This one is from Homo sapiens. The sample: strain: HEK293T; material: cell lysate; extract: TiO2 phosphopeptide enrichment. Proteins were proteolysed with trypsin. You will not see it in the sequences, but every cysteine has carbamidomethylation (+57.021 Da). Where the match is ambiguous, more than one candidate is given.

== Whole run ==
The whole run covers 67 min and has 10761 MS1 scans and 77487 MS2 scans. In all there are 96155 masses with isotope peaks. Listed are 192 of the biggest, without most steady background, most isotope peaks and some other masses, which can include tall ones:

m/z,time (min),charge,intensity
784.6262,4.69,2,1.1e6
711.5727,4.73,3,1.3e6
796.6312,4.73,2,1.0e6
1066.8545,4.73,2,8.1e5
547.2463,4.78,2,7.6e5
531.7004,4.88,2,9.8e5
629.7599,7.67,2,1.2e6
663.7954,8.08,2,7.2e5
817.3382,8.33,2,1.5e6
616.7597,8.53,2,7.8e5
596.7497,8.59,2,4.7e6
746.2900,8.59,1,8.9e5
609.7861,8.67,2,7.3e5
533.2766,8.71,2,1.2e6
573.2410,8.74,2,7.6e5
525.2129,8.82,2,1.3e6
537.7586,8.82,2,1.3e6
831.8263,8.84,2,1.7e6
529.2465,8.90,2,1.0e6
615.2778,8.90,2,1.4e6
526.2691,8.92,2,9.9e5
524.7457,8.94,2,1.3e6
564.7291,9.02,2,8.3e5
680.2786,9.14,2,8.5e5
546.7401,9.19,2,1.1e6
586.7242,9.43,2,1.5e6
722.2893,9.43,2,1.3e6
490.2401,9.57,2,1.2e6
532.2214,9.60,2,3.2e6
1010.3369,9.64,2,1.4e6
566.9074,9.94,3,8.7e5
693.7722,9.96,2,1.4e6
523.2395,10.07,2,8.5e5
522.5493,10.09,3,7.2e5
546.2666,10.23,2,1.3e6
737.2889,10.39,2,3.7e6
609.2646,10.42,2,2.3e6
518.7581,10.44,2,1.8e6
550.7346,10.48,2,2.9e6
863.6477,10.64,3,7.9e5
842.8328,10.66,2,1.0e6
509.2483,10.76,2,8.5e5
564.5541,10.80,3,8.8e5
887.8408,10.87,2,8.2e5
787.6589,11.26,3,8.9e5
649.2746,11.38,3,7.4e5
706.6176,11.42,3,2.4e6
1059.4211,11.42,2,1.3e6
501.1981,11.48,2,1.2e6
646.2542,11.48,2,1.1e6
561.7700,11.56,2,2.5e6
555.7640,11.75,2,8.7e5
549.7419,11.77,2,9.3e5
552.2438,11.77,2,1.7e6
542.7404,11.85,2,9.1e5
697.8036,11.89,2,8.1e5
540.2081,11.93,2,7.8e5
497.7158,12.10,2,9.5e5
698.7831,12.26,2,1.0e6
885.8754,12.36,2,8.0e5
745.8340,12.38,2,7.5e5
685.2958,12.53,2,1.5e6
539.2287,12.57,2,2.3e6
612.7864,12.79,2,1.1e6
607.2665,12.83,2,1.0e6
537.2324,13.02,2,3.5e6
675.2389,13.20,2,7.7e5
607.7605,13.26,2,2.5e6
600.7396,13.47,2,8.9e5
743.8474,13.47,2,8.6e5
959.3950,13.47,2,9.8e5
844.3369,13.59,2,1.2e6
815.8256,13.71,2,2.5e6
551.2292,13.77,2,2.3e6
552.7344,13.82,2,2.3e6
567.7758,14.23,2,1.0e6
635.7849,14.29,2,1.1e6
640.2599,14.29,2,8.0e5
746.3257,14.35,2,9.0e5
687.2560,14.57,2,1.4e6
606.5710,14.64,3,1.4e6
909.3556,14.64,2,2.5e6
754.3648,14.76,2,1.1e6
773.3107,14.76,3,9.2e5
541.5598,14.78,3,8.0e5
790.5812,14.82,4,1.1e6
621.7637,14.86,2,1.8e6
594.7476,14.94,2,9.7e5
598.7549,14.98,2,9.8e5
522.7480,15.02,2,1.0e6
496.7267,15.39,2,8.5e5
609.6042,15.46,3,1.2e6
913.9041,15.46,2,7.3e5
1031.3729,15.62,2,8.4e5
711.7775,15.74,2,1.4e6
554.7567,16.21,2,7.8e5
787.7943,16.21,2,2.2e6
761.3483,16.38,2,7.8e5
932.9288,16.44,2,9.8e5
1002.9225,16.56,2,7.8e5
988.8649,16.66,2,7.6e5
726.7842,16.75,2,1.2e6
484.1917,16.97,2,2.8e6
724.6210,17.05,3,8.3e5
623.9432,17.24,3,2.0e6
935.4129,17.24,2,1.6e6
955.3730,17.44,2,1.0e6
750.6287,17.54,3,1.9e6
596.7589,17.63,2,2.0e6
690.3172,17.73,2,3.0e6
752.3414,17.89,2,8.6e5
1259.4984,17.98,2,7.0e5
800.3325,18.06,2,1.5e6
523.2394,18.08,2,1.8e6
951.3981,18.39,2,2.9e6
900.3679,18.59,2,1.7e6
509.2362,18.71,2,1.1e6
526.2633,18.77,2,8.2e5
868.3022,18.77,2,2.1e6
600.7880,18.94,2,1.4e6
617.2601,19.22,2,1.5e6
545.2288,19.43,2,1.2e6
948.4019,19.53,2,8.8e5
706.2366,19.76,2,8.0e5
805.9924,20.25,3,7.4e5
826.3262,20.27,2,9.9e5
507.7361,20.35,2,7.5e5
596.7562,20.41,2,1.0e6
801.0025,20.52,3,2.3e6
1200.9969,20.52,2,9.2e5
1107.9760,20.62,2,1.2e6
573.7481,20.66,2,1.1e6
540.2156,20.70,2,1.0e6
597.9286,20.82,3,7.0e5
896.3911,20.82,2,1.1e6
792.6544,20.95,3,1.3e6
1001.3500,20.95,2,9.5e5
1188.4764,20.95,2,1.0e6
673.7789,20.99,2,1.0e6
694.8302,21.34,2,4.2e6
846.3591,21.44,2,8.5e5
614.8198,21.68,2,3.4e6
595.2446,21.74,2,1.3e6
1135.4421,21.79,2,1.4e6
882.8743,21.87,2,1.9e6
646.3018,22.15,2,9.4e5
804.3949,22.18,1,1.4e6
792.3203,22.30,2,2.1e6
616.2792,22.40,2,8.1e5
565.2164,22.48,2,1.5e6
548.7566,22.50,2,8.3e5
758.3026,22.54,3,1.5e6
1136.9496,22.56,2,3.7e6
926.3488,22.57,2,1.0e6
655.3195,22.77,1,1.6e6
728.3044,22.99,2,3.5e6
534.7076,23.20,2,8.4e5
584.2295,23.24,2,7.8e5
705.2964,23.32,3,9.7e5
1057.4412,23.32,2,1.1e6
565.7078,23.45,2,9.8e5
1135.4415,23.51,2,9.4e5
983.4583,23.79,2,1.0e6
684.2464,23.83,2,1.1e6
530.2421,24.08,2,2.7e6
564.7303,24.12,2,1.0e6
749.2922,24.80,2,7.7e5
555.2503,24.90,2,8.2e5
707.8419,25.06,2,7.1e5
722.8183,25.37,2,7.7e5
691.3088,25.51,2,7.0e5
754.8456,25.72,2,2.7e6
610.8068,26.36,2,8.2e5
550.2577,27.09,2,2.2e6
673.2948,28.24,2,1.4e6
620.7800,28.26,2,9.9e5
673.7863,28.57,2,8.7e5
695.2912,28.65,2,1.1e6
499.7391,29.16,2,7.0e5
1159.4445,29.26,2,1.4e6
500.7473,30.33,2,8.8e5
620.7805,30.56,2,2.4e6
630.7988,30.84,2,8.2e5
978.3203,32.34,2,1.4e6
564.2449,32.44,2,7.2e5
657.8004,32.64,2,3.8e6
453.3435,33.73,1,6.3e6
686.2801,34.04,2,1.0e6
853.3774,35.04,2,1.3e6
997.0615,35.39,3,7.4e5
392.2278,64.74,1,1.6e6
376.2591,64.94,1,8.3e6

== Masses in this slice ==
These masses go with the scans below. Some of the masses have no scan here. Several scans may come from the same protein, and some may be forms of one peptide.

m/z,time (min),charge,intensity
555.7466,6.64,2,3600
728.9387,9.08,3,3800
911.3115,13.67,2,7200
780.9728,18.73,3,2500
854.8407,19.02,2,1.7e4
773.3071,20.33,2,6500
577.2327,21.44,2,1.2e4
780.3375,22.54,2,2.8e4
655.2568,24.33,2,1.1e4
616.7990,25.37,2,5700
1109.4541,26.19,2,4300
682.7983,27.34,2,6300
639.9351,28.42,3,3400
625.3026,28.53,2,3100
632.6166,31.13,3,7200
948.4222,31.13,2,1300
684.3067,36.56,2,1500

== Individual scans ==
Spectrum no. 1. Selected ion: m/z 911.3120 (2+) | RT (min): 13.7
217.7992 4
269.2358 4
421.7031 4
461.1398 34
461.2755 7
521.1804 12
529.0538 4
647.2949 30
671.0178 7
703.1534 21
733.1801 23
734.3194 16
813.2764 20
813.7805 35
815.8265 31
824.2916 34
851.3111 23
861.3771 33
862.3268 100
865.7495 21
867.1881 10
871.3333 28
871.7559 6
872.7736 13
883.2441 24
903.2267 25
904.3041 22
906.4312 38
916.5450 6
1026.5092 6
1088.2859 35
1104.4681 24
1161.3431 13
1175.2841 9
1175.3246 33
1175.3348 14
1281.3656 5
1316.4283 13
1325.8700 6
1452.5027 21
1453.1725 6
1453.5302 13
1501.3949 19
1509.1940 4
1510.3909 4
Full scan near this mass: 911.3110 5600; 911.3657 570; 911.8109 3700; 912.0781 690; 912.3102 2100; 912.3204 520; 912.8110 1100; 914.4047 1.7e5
Assigned peaks: y_5 = 647.2949, y_6 = 734.3194, b_4 = 461.1398, b_8 = 1088.2859, b_9 = 1175.3246, precursor-H3PO4 2+ = 862.3268
ID: GDQCCY[+79.9663]SHSPPT[+79.9663]PR
Posterior probability: 0.55
Alternatives: none

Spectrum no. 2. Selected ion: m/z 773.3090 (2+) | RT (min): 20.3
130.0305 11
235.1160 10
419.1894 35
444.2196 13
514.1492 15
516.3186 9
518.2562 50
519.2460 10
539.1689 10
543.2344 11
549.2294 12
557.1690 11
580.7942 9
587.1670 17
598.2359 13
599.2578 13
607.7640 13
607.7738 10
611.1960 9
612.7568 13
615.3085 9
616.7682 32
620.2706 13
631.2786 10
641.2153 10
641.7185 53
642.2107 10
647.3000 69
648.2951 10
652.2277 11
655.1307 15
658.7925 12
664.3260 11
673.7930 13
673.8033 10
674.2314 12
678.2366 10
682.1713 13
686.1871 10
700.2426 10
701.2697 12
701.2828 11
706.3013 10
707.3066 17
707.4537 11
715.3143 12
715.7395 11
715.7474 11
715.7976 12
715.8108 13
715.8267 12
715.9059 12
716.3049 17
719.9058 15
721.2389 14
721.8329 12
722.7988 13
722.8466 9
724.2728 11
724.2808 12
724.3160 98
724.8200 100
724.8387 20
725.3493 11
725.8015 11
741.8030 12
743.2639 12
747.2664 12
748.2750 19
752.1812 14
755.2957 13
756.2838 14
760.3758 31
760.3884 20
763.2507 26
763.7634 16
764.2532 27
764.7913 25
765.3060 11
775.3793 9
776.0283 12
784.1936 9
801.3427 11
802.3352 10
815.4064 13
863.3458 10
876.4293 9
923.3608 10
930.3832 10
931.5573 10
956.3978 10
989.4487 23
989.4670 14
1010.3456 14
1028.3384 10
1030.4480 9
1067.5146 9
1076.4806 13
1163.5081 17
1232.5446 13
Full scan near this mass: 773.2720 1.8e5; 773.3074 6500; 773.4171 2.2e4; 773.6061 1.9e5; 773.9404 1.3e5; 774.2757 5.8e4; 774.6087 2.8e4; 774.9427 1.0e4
Assigned peaks: y_3 = 419.1894, y_4 = 518.2562, y_5 = 647.3000, y_6 = 760.3884, y_8 = 989.4487, y_9 = 1076.4806, y_10 = 1163.5081, b_5 = 557.1690, b_9 = 1028.3384, y_11-H3PO4 = 1232.5446, y_11-H3PO4 2+ = 616.7682, y_12-H3PO4 2+ = 673.7930, b_8-H3PO4 = 801.3427, b_9-H3PO4 = 930.3832, b_9-H2O = 1010.3456, precursor-H3PO4 2+ = 724.3160, precursor-NH3 2+ = 764.7913, precursor-H3PO4 2+ M+1 = 724.8200
ID: TNS[+79.9663]SSNDLEVEDR
Posterior probability: 0.80
Alternatives: TNSS[+79.9663]SNDLEVEDR 0.10; T[+79.9663]NSSSNDLEVEDR 0.10
Positional isomers that this scan does not fully resolve.

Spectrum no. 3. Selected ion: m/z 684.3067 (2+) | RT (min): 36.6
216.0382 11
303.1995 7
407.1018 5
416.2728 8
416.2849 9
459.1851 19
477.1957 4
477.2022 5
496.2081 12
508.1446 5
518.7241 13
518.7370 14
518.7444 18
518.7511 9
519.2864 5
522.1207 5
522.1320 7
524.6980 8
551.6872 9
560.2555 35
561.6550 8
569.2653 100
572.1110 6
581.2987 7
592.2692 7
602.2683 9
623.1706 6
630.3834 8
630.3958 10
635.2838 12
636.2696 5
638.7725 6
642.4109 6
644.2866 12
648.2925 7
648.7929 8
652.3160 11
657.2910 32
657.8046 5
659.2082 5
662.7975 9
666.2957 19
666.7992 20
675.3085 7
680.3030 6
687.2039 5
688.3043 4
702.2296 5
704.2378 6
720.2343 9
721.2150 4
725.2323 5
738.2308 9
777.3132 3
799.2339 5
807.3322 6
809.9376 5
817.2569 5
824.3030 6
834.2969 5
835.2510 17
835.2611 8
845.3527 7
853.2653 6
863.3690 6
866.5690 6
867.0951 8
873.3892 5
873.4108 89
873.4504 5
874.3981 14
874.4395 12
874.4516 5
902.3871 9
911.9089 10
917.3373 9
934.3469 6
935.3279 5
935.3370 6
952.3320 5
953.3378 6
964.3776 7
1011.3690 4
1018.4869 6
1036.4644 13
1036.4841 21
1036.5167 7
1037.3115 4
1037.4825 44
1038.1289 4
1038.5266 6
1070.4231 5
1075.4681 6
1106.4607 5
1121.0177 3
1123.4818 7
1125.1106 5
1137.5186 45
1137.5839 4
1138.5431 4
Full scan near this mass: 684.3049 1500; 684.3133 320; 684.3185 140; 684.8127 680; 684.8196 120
Assigned peaks: y_3 = 303.1995, y_4 = 416.2849, y_6 = 630.3834, y_7 = 873.4108, y_8 = 1036.4841, y_8 2+ = 518.7444, y_9 = 1137.5186, y_9 2+ = 569.2653, b_5 = 738.2308, b_6 = 853.2653, b_7 = 952.3320, y_9-H2O 2+ = 560.2555, b_4-H2O = 477.1957, b_5-H2O = 720.2343, b_6-H2O = 835.2510, precursor-H2O 2+ = 675.3085, int TYY[+79.9663] = 508.1446, int TYY[+79.9663]D = 623.1706
ID: ETTYY[+79.9663]DVLGVK
Posterior probability: 0.99
Alternatives: none

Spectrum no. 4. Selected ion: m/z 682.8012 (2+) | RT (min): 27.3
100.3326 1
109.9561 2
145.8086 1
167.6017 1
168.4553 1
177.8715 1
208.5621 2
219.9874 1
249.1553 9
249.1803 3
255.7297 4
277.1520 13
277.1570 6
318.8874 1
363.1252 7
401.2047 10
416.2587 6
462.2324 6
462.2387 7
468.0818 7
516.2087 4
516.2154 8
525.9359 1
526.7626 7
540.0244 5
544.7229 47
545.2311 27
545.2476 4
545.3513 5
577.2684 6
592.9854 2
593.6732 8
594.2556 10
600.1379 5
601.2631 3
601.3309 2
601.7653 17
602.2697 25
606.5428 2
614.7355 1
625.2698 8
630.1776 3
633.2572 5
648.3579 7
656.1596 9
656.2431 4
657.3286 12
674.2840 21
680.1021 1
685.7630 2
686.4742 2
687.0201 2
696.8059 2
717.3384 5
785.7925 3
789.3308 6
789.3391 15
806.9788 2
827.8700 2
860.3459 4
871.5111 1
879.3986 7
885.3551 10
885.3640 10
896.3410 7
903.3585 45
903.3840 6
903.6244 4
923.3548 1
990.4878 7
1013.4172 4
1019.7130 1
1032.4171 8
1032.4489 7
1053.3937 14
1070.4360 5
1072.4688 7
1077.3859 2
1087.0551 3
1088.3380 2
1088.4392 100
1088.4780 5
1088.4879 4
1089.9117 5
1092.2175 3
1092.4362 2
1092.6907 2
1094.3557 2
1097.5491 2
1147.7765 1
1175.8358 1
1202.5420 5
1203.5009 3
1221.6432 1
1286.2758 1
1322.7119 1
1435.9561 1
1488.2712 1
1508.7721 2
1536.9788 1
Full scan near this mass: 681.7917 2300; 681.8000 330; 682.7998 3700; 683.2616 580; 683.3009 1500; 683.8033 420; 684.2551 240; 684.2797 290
Assigned peaks: y_3 = 416.2587, y_6 = 903.3585, y_7 2+ = 516.2154, y_8 = 1088.4392, y_8 2+ = 544.7229, y_9 2+ = 601.2631, b_2 = 277.1570, b_4 = 462.2324, b_5 = 577.2684, b_8 = 1077.3859, y_6-H2O = 885.3551, y_7-H2O = 1013.4172, y_8-H2O = 1070.4360, a_2 = 249.1553, precursor-NH3 2+ = 674.2840
ID: YLGQDY[+79.9663]EQLR
Posterior probability: 0.99
Alternatives: none

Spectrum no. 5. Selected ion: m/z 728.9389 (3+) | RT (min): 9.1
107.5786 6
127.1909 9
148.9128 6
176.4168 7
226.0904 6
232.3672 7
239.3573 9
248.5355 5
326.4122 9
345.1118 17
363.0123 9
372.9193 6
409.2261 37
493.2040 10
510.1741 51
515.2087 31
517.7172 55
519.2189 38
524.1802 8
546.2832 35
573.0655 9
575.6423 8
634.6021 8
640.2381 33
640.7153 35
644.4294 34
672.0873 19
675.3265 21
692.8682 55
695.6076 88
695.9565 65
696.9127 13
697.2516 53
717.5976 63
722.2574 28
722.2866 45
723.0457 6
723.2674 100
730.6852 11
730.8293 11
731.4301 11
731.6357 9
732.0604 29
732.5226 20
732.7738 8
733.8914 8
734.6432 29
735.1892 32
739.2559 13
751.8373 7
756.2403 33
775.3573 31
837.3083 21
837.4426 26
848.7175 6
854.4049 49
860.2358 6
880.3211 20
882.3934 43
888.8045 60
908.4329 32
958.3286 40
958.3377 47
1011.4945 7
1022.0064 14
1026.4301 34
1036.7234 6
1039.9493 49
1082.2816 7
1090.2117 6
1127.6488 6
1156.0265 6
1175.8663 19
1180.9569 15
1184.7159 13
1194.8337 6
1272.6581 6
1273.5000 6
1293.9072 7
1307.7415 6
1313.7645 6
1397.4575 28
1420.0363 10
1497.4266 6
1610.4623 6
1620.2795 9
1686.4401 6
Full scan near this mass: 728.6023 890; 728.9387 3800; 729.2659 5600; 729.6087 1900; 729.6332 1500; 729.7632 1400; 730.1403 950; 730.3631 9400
Assigned peaks: y_3 = 409.2261, y_4 = 546.2832, y_5 = 675.3265, y_8 2+ = 517.7172, b_6 = 837.3083, b_9 2+ = 640.7153, b_13 2+ = 888.8045, precursor-NH3 3+ = 723.2674
ID: RHY[+79.9663]NGEAY[+79.9663]EDDEHHPR
Posterior probability: 0.90
Alternatives: none

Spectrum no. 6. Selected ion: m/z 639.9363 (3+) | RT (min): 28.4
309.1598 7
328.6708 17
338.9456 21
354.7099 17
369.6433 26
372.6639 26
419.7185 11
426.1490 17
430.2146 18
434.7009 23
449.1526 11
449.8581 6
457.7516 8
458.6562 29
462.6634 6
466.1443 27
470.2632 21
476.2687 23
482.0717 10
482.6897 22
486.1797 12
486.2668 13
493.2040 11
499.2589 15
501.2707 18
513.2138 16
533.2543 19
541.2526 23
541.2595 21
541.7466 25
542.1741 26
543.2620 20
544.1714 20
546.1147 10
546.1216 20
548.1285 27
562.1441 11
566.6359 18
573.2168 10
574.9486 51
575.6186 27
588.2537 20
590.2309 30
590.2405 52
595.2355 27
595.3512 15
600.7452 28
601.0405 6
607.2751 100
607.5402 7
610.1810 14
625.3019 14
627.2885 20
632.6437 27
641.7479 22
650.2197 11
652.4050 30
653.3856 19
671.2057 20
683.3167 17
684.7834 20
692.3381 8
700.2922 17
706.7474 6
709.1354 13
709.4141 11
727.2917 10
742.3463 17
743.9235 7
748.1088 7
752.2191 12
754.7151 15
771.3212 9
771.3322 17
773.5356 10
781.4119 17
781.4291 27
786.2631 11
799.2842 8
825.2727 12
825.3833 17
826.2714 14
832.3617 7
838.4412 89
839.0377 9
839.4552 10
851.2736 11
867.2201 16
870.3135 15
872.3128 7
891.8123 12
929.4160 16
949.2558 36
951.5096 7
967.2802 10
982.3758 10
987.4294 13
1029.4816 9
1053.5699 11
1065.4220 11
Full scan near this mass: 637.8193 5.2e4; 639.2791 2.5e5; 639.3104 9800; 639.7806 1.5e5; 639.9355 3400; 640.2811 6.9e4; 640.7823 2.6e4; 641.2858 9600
Assigned peaks: no assignments
ID: unknown

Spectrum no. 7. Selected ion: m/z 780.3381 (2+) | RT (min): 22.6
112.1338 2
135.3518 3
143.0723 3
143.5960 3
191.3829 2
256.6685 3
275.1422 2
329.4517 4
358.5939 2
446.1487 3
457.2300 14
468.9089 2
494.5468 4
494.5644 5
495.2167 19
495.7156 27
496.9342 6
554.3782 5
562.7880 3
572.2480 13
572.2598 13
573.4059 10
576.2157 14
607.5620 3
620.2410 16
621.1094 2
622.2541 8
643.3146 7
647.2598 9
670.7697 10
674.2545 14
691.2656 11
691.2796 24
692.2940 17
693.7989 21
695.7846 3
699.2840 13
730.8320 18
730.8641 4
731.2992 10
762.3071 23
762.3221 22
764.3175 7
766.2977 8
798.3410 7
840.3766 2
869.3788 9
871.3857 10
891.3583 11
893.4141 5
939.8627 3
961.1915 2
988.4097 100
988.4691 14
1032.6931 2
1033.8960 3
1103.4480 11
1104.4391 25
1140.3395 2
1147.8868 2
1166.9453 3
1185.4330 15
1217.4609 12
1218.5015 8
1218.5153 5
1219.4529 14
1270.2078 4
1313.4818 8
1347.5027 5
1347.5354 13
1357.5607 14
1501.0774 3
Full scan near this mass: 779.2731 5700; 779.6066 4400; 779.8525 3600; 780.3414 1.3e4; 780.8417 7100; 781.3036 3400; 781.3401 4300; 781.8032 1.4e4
Assigned peaks: y_4 = 620.2410, y_5 = 691.2796, y_6 = 762.3221, y_7 = 891.3583, y_8 = 988.4097, y_9 = 1103.4480, y_11 = 1347.5027, y_11 2+ = 674.2545, b_4 = 457.2300, b_5 = 572.2598, b_7 = 798.3410, b_8 = 869.3788
ID: VLEDDPEAAY[+79.9663]TTR
Posterior probability: 0.99
Alternatives: none

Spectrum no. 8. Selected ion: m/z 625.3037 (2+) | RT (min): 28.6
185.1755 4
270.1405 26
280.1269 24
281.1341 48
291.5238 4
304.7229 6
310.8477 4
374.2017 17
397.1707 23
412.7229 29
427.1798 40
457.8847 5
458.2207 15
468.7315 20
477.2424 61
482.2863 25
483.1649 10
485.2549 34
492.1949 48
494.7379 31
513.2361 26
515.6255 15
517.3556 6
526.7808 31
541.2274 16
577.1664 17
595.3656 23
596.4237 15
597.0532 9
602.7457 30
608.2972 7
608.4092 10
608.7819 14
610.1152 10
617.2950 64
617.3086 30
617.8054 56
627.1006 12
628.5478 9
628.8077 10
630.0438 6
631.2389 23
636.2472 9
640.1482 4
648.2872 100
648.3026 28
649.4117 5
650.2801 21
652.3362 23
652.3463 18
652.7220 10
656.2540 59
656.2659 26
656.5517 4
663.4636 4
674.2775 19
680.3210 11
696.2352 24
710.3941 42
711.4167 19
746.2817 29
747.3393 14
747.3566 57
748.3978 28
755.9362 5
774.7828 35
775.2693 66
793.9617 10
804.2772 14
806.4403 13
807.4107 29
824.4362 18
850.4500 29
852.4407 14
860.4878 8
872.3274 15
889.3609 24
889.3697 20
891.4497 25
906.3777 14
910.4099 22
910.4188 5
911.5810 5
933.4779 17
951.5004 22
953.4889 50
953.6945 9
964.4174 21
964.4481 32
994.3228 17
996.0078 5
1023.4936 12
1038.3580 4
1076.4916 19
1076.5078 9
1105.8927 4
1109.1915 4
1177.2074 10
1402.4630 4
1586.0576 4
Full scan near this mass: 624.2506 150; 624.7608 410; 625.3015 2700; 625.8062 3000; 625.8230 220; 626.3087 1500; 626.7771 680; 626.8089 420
Assigned peaks: y_4 = 492.1949, y_6 = 648.2872, y_7 = 747.3566, y_8 = 910.4188, y_9 = 1023.4936
ID: EPLYVGVDDDK
Posterior probability: 0.90
Alternatives: none

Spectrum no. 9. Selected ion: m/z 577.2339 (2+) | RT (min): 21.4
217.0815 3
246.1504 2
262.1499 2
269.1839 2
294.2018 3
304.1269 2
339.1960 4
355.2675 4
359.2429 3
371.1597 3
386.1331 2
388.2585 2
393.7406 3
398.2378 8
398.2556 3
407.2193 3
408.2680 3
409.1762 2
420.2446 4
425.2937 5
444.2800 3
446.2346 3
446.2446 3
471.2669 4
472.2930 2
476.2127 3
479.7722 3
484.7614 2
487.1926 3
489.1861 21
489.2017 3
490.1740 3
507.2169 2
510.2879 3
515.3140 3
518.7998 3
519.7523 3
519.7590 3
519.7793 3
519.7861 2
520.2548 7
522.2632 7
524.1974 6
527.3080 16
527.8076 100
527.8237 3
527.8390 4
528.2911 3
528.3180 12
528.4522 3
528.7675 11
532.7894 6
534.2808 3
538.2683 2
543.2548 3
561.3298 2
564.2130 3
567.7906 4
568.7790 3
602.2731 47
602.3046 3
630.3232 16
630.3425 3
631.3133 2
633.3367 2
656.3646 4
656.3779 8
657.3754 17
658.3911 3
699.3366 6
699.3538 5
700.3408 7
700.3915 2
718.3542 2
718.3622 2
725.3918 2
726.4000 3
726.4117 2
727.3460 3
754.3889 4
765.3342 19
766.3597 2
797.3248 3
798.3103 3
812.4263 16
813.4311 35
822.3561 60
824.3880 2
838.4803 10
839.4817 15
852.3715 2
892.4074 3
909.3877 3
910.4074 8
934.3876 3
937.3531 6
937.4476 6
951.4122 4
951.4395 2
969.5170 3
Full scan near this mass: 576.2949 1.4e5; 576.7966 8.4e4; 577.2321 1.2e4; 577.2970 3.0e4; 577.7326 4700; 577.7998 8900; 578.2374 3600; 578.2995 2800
Assigned peaks: y_3 = 489.1861, y_4 = 602.2731, y_5 = 765.3342, y_6 = 822.3561
ID: DSEGYIY[+79.9663]AR
Posterior probability: 0.99
Alternatives: none

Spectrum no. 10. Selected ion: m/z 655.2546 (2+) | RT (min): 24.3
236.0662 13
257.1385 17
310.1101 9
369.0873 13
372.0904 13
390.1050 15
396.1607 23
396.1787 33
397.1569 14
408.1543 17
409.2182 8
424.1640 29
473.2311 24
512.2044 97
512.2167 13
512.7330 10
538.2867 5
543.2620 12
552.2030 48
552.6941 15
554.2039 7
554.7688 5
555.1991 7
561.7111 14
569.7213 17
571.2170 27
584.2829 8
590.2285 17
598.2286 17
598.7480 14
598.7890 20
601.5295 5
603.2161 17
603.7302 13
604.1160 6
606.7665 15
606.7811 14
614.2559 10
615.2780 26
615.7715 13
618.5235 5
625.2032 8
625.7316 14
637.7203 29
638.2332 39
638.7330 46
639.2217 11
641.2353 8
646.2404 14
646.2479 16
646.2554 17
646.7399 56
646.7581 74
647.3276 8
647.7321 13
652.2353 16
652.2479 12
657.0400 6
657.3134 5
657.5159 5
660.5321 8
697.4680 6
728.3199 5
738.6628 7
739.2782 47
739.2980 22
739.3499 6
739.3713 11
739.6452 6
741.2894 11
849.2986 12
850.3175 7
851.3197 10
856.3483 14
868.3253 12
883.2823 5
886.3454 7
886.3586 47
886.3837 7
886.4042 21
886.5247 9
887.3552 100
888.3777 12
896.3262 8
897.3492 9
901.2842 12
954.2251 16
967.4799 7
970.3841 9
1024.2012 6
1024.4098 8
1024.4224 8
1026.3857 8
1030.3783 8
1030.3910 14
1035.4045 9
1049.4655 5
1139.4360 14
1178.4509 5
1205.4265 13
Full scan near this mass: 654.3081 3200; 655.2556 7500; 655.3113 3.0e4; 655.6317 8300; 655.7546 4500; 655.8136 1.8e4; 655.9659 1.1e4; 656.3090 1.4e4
Assigned peaks: y_3 = 409.2182, y_4 = 652.2479, y_5 = 739.2782, y_6 = 886.3454, y_7 2+ = 512.2044, y_8 2+ = 569.7213, y_9 2+ = 598.2286, b_5 = 571.2170, b_7 = 901.2842, y_6-H2O = 868.3253, b_5-NH3 = 554.2039, b_6-NH3 = 641.2353, b_7-H2O = 883.2823, precursor-H2O 2+ = 646.2479, precursor-NH3 2+ = 646.7399, int FSY[+79.9663]F = 625.2032
ID: NGDHFSY[+79.9663]FSR
Posterior probability: 0.99
Alternatives: none

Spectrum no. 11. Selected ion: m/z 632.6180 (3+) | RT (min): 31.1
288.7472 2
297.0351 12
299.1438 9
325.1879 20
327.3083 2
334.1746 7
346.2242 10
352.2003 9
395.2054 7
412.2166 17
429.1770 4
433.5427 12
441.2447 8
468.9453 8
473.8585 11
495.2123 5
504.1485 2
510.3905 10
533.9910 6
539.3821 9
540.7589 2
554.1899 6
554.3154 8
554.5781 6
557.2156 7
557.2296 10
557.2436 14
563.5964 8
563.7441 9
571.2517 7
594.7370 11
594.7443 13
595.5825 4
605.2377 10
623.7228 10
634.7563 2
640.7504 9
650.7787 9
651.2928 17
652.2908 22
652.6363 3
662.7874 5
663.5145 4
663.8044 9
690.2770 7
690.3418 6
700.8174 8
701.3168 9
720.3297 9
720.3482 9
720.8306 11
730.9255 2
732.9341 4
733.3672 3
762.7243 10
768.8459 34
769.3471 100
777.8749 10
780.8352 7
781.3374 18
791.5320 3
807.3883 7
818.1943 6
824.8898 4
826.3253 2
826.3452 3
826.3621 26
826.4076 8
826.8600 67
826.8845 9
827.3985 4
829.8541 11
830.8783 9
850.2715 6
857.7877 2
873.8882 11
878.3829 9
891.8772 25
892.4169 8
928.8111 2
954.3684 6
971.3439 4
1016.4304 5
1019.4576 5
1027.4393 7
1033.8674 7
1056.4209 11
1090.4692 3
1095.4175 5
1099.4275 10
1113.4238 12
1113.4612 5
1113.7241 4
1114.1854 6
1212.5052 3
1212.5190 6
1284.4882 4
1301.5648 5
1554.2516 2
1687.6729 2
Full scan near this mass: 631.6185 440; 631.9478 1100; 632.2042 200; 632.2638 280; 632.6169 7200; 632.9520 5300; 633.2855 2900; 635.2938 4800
Assigned peaks: y_8 = 1056.4209, y_9 = 1113.4238, y_9 2+ = 557.2156, y_10 = 1212.5052, y_12 2+ = 720.3297, y_13 2+ = 768.8459, y_14 2+ = 826.3621, y_15 2+ = 891.8772, b_5 = 571.2517, y_9-H2O = 1095.4175, y_12 2+ M+1 = 720.8306
ID: IMDPNIVGSEHY[+79.9663]DVAR
Posterior probability: 0.90
Alternatives: none

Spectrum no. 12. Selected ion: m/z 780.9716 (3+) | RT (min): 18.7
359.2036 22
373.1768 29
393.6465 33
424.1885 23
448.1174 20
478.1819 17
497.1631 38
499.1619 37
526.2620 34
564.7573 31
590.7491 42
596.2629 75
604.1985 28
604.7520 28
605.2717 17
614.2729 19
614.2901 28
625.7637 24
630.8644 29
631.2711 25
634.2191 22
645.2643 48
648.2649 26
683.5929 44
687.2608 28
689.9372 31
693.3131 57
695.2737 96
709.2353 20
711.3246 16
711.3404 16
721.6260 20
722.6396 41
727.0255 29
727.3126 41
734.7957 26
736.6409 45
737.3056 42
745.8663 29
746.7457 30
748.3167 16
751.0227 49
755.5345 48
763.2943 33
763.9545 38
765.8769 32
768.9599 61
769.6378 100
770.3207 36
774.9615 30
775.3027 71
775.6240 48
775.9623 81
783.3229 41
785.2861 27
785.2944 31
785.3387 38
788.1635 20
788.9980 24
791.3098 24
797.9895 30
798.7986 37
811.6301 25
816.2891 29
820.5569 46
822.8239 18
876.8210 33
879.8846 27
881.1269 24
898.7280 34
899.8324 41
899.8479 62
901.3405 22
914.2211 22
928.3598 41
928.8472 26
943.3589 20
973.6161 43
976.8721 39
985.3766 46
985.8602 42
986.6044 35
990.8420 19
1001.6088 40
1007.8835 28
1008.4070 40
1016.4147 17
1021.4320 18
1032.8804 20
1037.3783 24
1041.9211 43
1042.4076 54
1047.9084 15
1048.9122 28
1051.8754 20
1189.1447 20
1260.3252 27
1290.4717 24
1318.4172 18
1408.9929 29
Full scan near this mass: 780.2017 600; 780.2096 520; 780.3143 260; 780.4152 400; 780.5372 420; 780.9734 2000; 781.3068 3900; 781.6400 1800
Assigned peaks: y_7 = 785.2861, y_14 2+ = 798.7986, y_16 2+ = 899.8324, y_17 2+ = 928.3598, y_18 2+ = 985.3766, y_19 2+ = 1041.9211, b_6 = 614.2729, y_4-H2O = 478.1819, y_18-NH3 2+ = 976.8721, b_6-H2O = 596.2629, b_7-H2O = 727.3126, b_11-H2O 2+ = 604.7520, b_12-H2O 2+ = 648.2649, precursor-H3PO4 3+ = 748.3167, precursor-H2O 3+ = 774.9615, precursor-NH3 3+ = 775.3027
ID: EELNGAMEHTNSNESDSS[+79.9663]PGR
Posterior probability: 0.50
Alternatives: EELNGAMEHTNSNES[+79.9663]DSSPGR 0.20; EELNGAMEHTNSNESDS[+79.9663]SPGR 0.20
Positional isomers that this scan does not fully resolve.

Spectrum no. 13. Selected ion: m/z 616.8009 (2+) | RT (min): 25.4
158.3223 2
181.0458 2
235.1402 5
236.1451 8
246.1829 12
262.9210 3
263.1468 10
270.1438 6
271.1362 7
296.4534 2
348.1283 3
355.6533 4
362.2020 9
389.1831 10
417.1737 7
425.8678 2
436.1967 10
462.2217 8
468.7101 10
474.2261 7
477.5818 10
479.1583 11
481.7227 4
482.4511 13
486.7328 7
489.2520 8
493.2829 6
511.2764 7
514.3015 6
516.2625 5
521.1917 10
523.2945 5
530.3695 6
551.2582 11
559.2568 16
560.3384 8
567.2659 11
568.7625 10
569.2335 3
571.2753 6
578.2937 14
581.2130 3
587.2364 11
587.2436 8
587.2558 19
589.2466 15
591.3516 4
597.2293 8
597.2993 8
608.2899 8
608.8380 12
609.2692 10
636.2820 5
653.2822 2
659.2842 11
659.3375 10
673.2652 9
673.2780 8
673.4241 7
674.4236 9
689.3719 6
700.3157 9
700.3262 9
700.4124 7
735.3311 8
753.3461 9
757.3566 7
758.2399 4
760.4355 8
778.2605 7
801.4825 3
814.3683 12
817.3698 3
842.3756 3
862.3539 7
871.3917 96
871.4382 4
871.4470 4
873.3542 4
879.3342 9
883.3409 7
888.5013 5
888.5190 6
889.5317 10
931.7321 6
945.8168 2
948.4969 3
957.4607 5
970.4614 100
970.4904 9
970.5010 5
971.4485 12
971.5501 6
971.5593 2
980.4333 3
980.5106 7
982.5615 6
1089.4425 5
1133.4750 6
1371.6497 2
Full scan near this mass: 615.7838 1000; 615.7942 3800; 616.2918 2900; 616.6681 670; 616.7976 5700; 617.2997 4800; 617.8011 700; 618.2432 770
Assigned peaks: y_2 = 246.1829, y_5 = 560.3384, y_6 = 673.4241, y_7 = 801.4825, y_8 = 888.5190, b_5 = 673.2652, y_9-H3PO4 = 971.5501, precursor-NH3 2+ = 608.2899
ID: YT[+79.9663]SQLQVSVK
Posterior probability: 0.85
Alternatives: none

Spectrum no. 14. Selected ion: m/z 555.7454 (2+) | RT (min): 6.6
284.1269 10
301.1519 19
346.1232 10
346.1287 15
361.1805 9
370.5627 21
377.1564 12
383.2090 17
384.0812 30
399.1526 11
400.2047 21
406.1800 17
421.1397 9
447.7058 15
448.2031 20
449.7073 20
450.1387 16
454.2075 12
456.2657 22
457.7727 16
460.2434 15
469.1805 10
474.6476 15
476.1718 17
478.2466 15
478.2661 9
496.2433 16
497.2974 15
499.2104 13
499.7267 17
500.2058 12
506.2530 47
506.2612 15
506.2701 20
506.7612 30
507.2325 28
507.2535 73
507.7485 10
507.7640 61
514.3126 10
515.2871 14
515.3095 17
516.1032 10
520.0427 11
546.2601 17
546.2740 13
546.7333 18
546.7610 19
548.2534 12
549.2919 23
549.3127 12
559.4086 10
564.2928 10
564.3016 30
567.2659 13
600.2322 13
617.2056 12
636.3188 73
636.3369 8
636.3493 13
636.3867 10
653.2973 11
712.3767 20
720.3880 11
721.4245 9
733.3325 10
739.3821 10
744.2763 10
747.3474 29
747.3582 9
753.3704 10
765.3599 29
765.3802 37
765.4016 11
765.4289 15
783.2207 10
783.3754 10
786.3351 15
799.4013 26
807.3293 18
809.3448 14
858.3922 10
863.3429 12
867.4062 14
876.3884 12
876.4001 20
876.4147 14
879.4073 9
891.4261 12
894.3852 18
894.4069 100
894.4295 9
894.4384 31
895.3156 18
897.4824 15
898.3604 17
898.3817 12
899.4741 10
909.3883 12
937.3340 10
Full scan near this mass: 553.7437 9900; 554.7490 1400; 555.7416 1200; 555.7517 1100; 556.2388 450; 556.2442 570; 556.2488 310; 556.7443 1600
Assigned peaks: y_4 = 478.2466, y_5 = 549.2919, y_6 = 636.3188, y_7 = 765.3599, y_8 = 894.4069, y_8 2+ = 447.7058, b_3 = 346.1232, y_4-H2O = 460.2434, y_7-H2O = 747.3474, y_8-H2O = 876.4001, b_7-H2O = 744.2763, precursor-H2O 2+ = 546.7333
ID: SEEESAETTK
Posterior probability: 0.99
Alternatives: none

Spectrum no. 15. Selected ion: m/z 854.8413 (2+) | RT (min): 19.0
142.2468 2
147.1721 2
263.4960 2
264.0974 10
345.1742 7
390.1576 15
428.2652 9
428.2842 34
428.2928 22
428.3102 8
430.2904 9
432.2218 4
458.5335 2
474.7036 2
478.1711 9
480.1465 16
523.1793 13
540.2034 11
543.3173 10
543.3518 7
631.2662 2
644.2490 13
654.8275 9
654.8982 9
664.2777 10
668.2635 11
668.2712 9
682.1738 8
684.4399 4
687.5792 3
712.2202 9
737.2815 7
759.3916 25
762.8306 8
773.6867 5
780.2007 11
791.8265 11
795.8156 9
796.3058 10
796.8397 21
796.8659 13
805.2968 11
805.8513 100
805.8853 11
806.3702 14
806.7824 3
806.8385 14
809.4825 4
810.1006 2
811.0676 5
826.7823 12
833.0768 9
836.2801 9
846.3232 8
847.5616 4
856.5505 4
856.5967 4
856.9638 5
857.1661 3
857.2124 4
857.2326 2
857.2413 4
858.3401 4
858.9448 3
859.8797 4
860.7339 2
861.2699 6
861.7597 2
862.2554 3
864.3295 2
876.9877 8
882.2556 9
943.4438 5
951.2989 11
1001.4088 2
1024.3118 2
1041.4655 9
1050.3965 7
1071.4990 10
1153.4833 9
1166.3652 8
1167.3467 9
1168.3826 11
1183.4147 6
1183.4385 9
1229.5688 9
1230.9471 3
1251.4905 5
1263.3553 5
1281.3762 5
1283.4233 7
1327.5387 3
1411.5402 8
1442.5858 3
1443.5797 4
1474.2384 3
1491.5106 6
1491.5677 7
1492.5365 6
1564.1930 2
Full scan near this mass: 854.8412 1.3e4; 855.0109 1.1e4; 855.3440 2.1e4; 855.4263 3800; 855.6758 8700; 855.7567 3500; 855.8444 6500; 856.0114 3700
Assigned peaks: y_4 = 428.2842, y_5 = 543.3173, y_7 = 759.3916, y_12 = 1327.5387, y_12 2+ = 664.2777, y_13 = 1442.5858, b_5 = 540.2034, b_6 = 668.2635, b_10 = 1166.3652, b_11 = 1281.3762, b_13 = 1491.5106, y_9-H3PO4 = 943.4438, y_10-H3PO4 = 1071.4990, y_12-H3PO4 = 1229.5688, b_7-H3PO4 = 737.2815, b_11-H3PO4 = 1183.4147, b_11-H2O = 1263.3553, precursor-H3PO4 2+ = 805.8513, precursor-NH3 2+ = 846.3232, y_13 M+1 = 1443.5797
ID: HEDGTQS[+79.9663]DSEDPLAK
Posterior probability: 0.99
Alternatives: none

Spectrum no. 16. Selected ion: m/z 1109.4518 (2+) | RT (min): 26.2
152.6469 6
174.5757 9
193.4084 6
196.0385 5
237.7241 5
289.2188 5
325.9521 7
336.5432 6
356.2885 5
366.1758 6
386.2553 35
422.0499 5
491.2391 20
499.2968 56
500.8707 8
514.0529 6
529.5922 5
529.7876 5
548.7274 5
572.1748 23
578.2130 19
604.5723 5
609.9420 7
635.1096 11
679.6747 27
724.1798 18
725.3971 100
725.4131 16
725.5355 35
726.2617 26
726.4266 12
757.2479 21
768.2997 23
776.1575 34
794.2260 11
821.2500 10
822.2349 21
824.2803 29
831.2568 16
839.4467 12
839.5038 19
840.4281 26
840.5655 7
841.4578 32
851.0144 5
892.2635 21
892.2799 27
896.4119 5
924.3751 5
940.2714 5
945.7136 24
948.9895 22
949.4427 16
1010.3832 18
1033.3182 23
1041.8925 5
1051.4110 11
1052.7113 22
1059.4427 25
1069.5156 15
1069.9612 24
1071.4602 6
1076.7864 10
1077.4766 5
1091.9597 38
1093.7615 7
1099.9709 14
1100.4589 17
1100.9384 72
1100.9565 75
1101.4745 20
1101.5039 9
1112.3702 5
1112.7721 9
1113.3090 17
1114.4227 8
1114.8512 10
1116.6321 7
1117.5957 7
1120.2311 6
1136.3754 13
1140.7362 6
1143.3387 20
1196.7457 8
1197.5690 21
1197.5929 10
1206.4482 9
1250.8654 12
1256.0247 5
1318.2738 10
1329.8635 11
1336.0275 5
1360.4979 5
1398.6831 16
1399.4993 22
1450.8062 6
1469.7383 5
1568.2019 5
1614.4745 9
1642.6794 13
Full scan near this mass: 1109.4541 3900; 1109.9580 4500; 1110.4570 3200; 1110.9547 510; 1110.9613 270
Assigned peaks: y_4 = 499.2968, y_6 = 725.3971, y_7 = 839.4467, y_9 = 1069.5156, y_10 = 1197.5929, b_5 = 578.2130, b_6 = 821.2500, b_7 = 892.2799, y_17-NH3 2+ = 1051.4110, b_6-CH4SO = 757.2479, precursor-H2O 2+ = 1100.4589, precursor-NH3 2+ = 1100.9384, int Y[+79.9663]AEQ = 572.1748
ID: VTDDM[+15.9949]Y[+79.9663]AEQTENPENPLR
Posterior probability: 0.90
Alternatives: none

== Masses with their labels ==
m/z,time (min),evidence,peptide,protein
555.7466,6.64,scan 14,SEEESAETTK,DDX18
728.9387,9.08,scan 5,RHY[+79.9663]NGEAY[+79.9663]EDDEHHPR,DNAJA1
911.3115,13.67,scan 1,GDQCCY[+79.9663]SHSPPT[+79.9663]PR (uncertain),"TRMT1, if the peptide is right"
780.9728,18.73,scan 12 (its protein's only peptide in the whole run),EELNGAMEHTNSNESDSS[+79.9663]PGR (site uncertain),FOXP1 (rests on one peptide)
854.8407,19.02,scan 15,HEDGTQS[+79.9663]DSEDPLAK,CEP170B
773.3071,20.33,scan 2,TNS[+79.9663]SSNDLEVEDR (site uncertain),SKA3
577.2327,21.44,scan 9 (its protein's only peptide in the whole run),DSEGYIY[+79.9663]AR,ACY1 (rests on one peptide)
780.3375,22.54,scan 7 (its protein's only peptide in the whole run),VLEDDPEAAY[+79.9663]TTR,EPHA3 (or a close relative) (rests on one peptide)
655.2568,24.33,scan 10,NGDHFSY[+79.9663]FSR,LIG3
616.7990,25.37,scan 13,YT[+79.9663]SQLQVSVK,CEP170B
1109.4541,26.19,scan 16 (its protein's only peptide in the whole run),VTDDM[+15.9949]Y[+79.9663]AEQTENPENPLR,QRICH1 (rests on one peptide)
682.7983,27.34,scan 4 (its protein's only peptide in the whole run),YLGQDY[+79.9663]EQLR,CAPN1 (rests on one peptide)
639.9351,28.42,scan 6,unknown,-
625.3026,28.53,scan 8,EPLYVGVDDDK,DDX18
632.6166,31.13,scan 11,IMDPNIVGSEHY[+79.9663]DVAR,ATP5F1B
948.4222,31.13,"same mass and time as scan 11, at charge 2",IMDPNIVGSEHY[+79.9663]DVAR,ATP5F1B
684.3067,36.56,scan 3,ETTYY[+79.9663]DVLGVK,DNAJA1

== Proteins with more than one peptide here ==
- Scans 3 and 5: 2 peptides of DnaJ homolog subfamily A member 1 (DNAJA1, P31689). These scans cover residues 4-14 and 374-389 of its 397 residues.
- Scans 8 and 14: 2 peptides of ATP-dependent RNA helicase DDX18 (DDX18, Q9NVP1). These scans cover residues 136-145 and 382-392 of its 670 residues.
- Scans 13 and 15: 2 peptides of Centrosomal protein of 170 kDa protein B (CEP170B, Q9Y4F5). These scans cover residues 115-124 and 354-368 of its 1589 residues.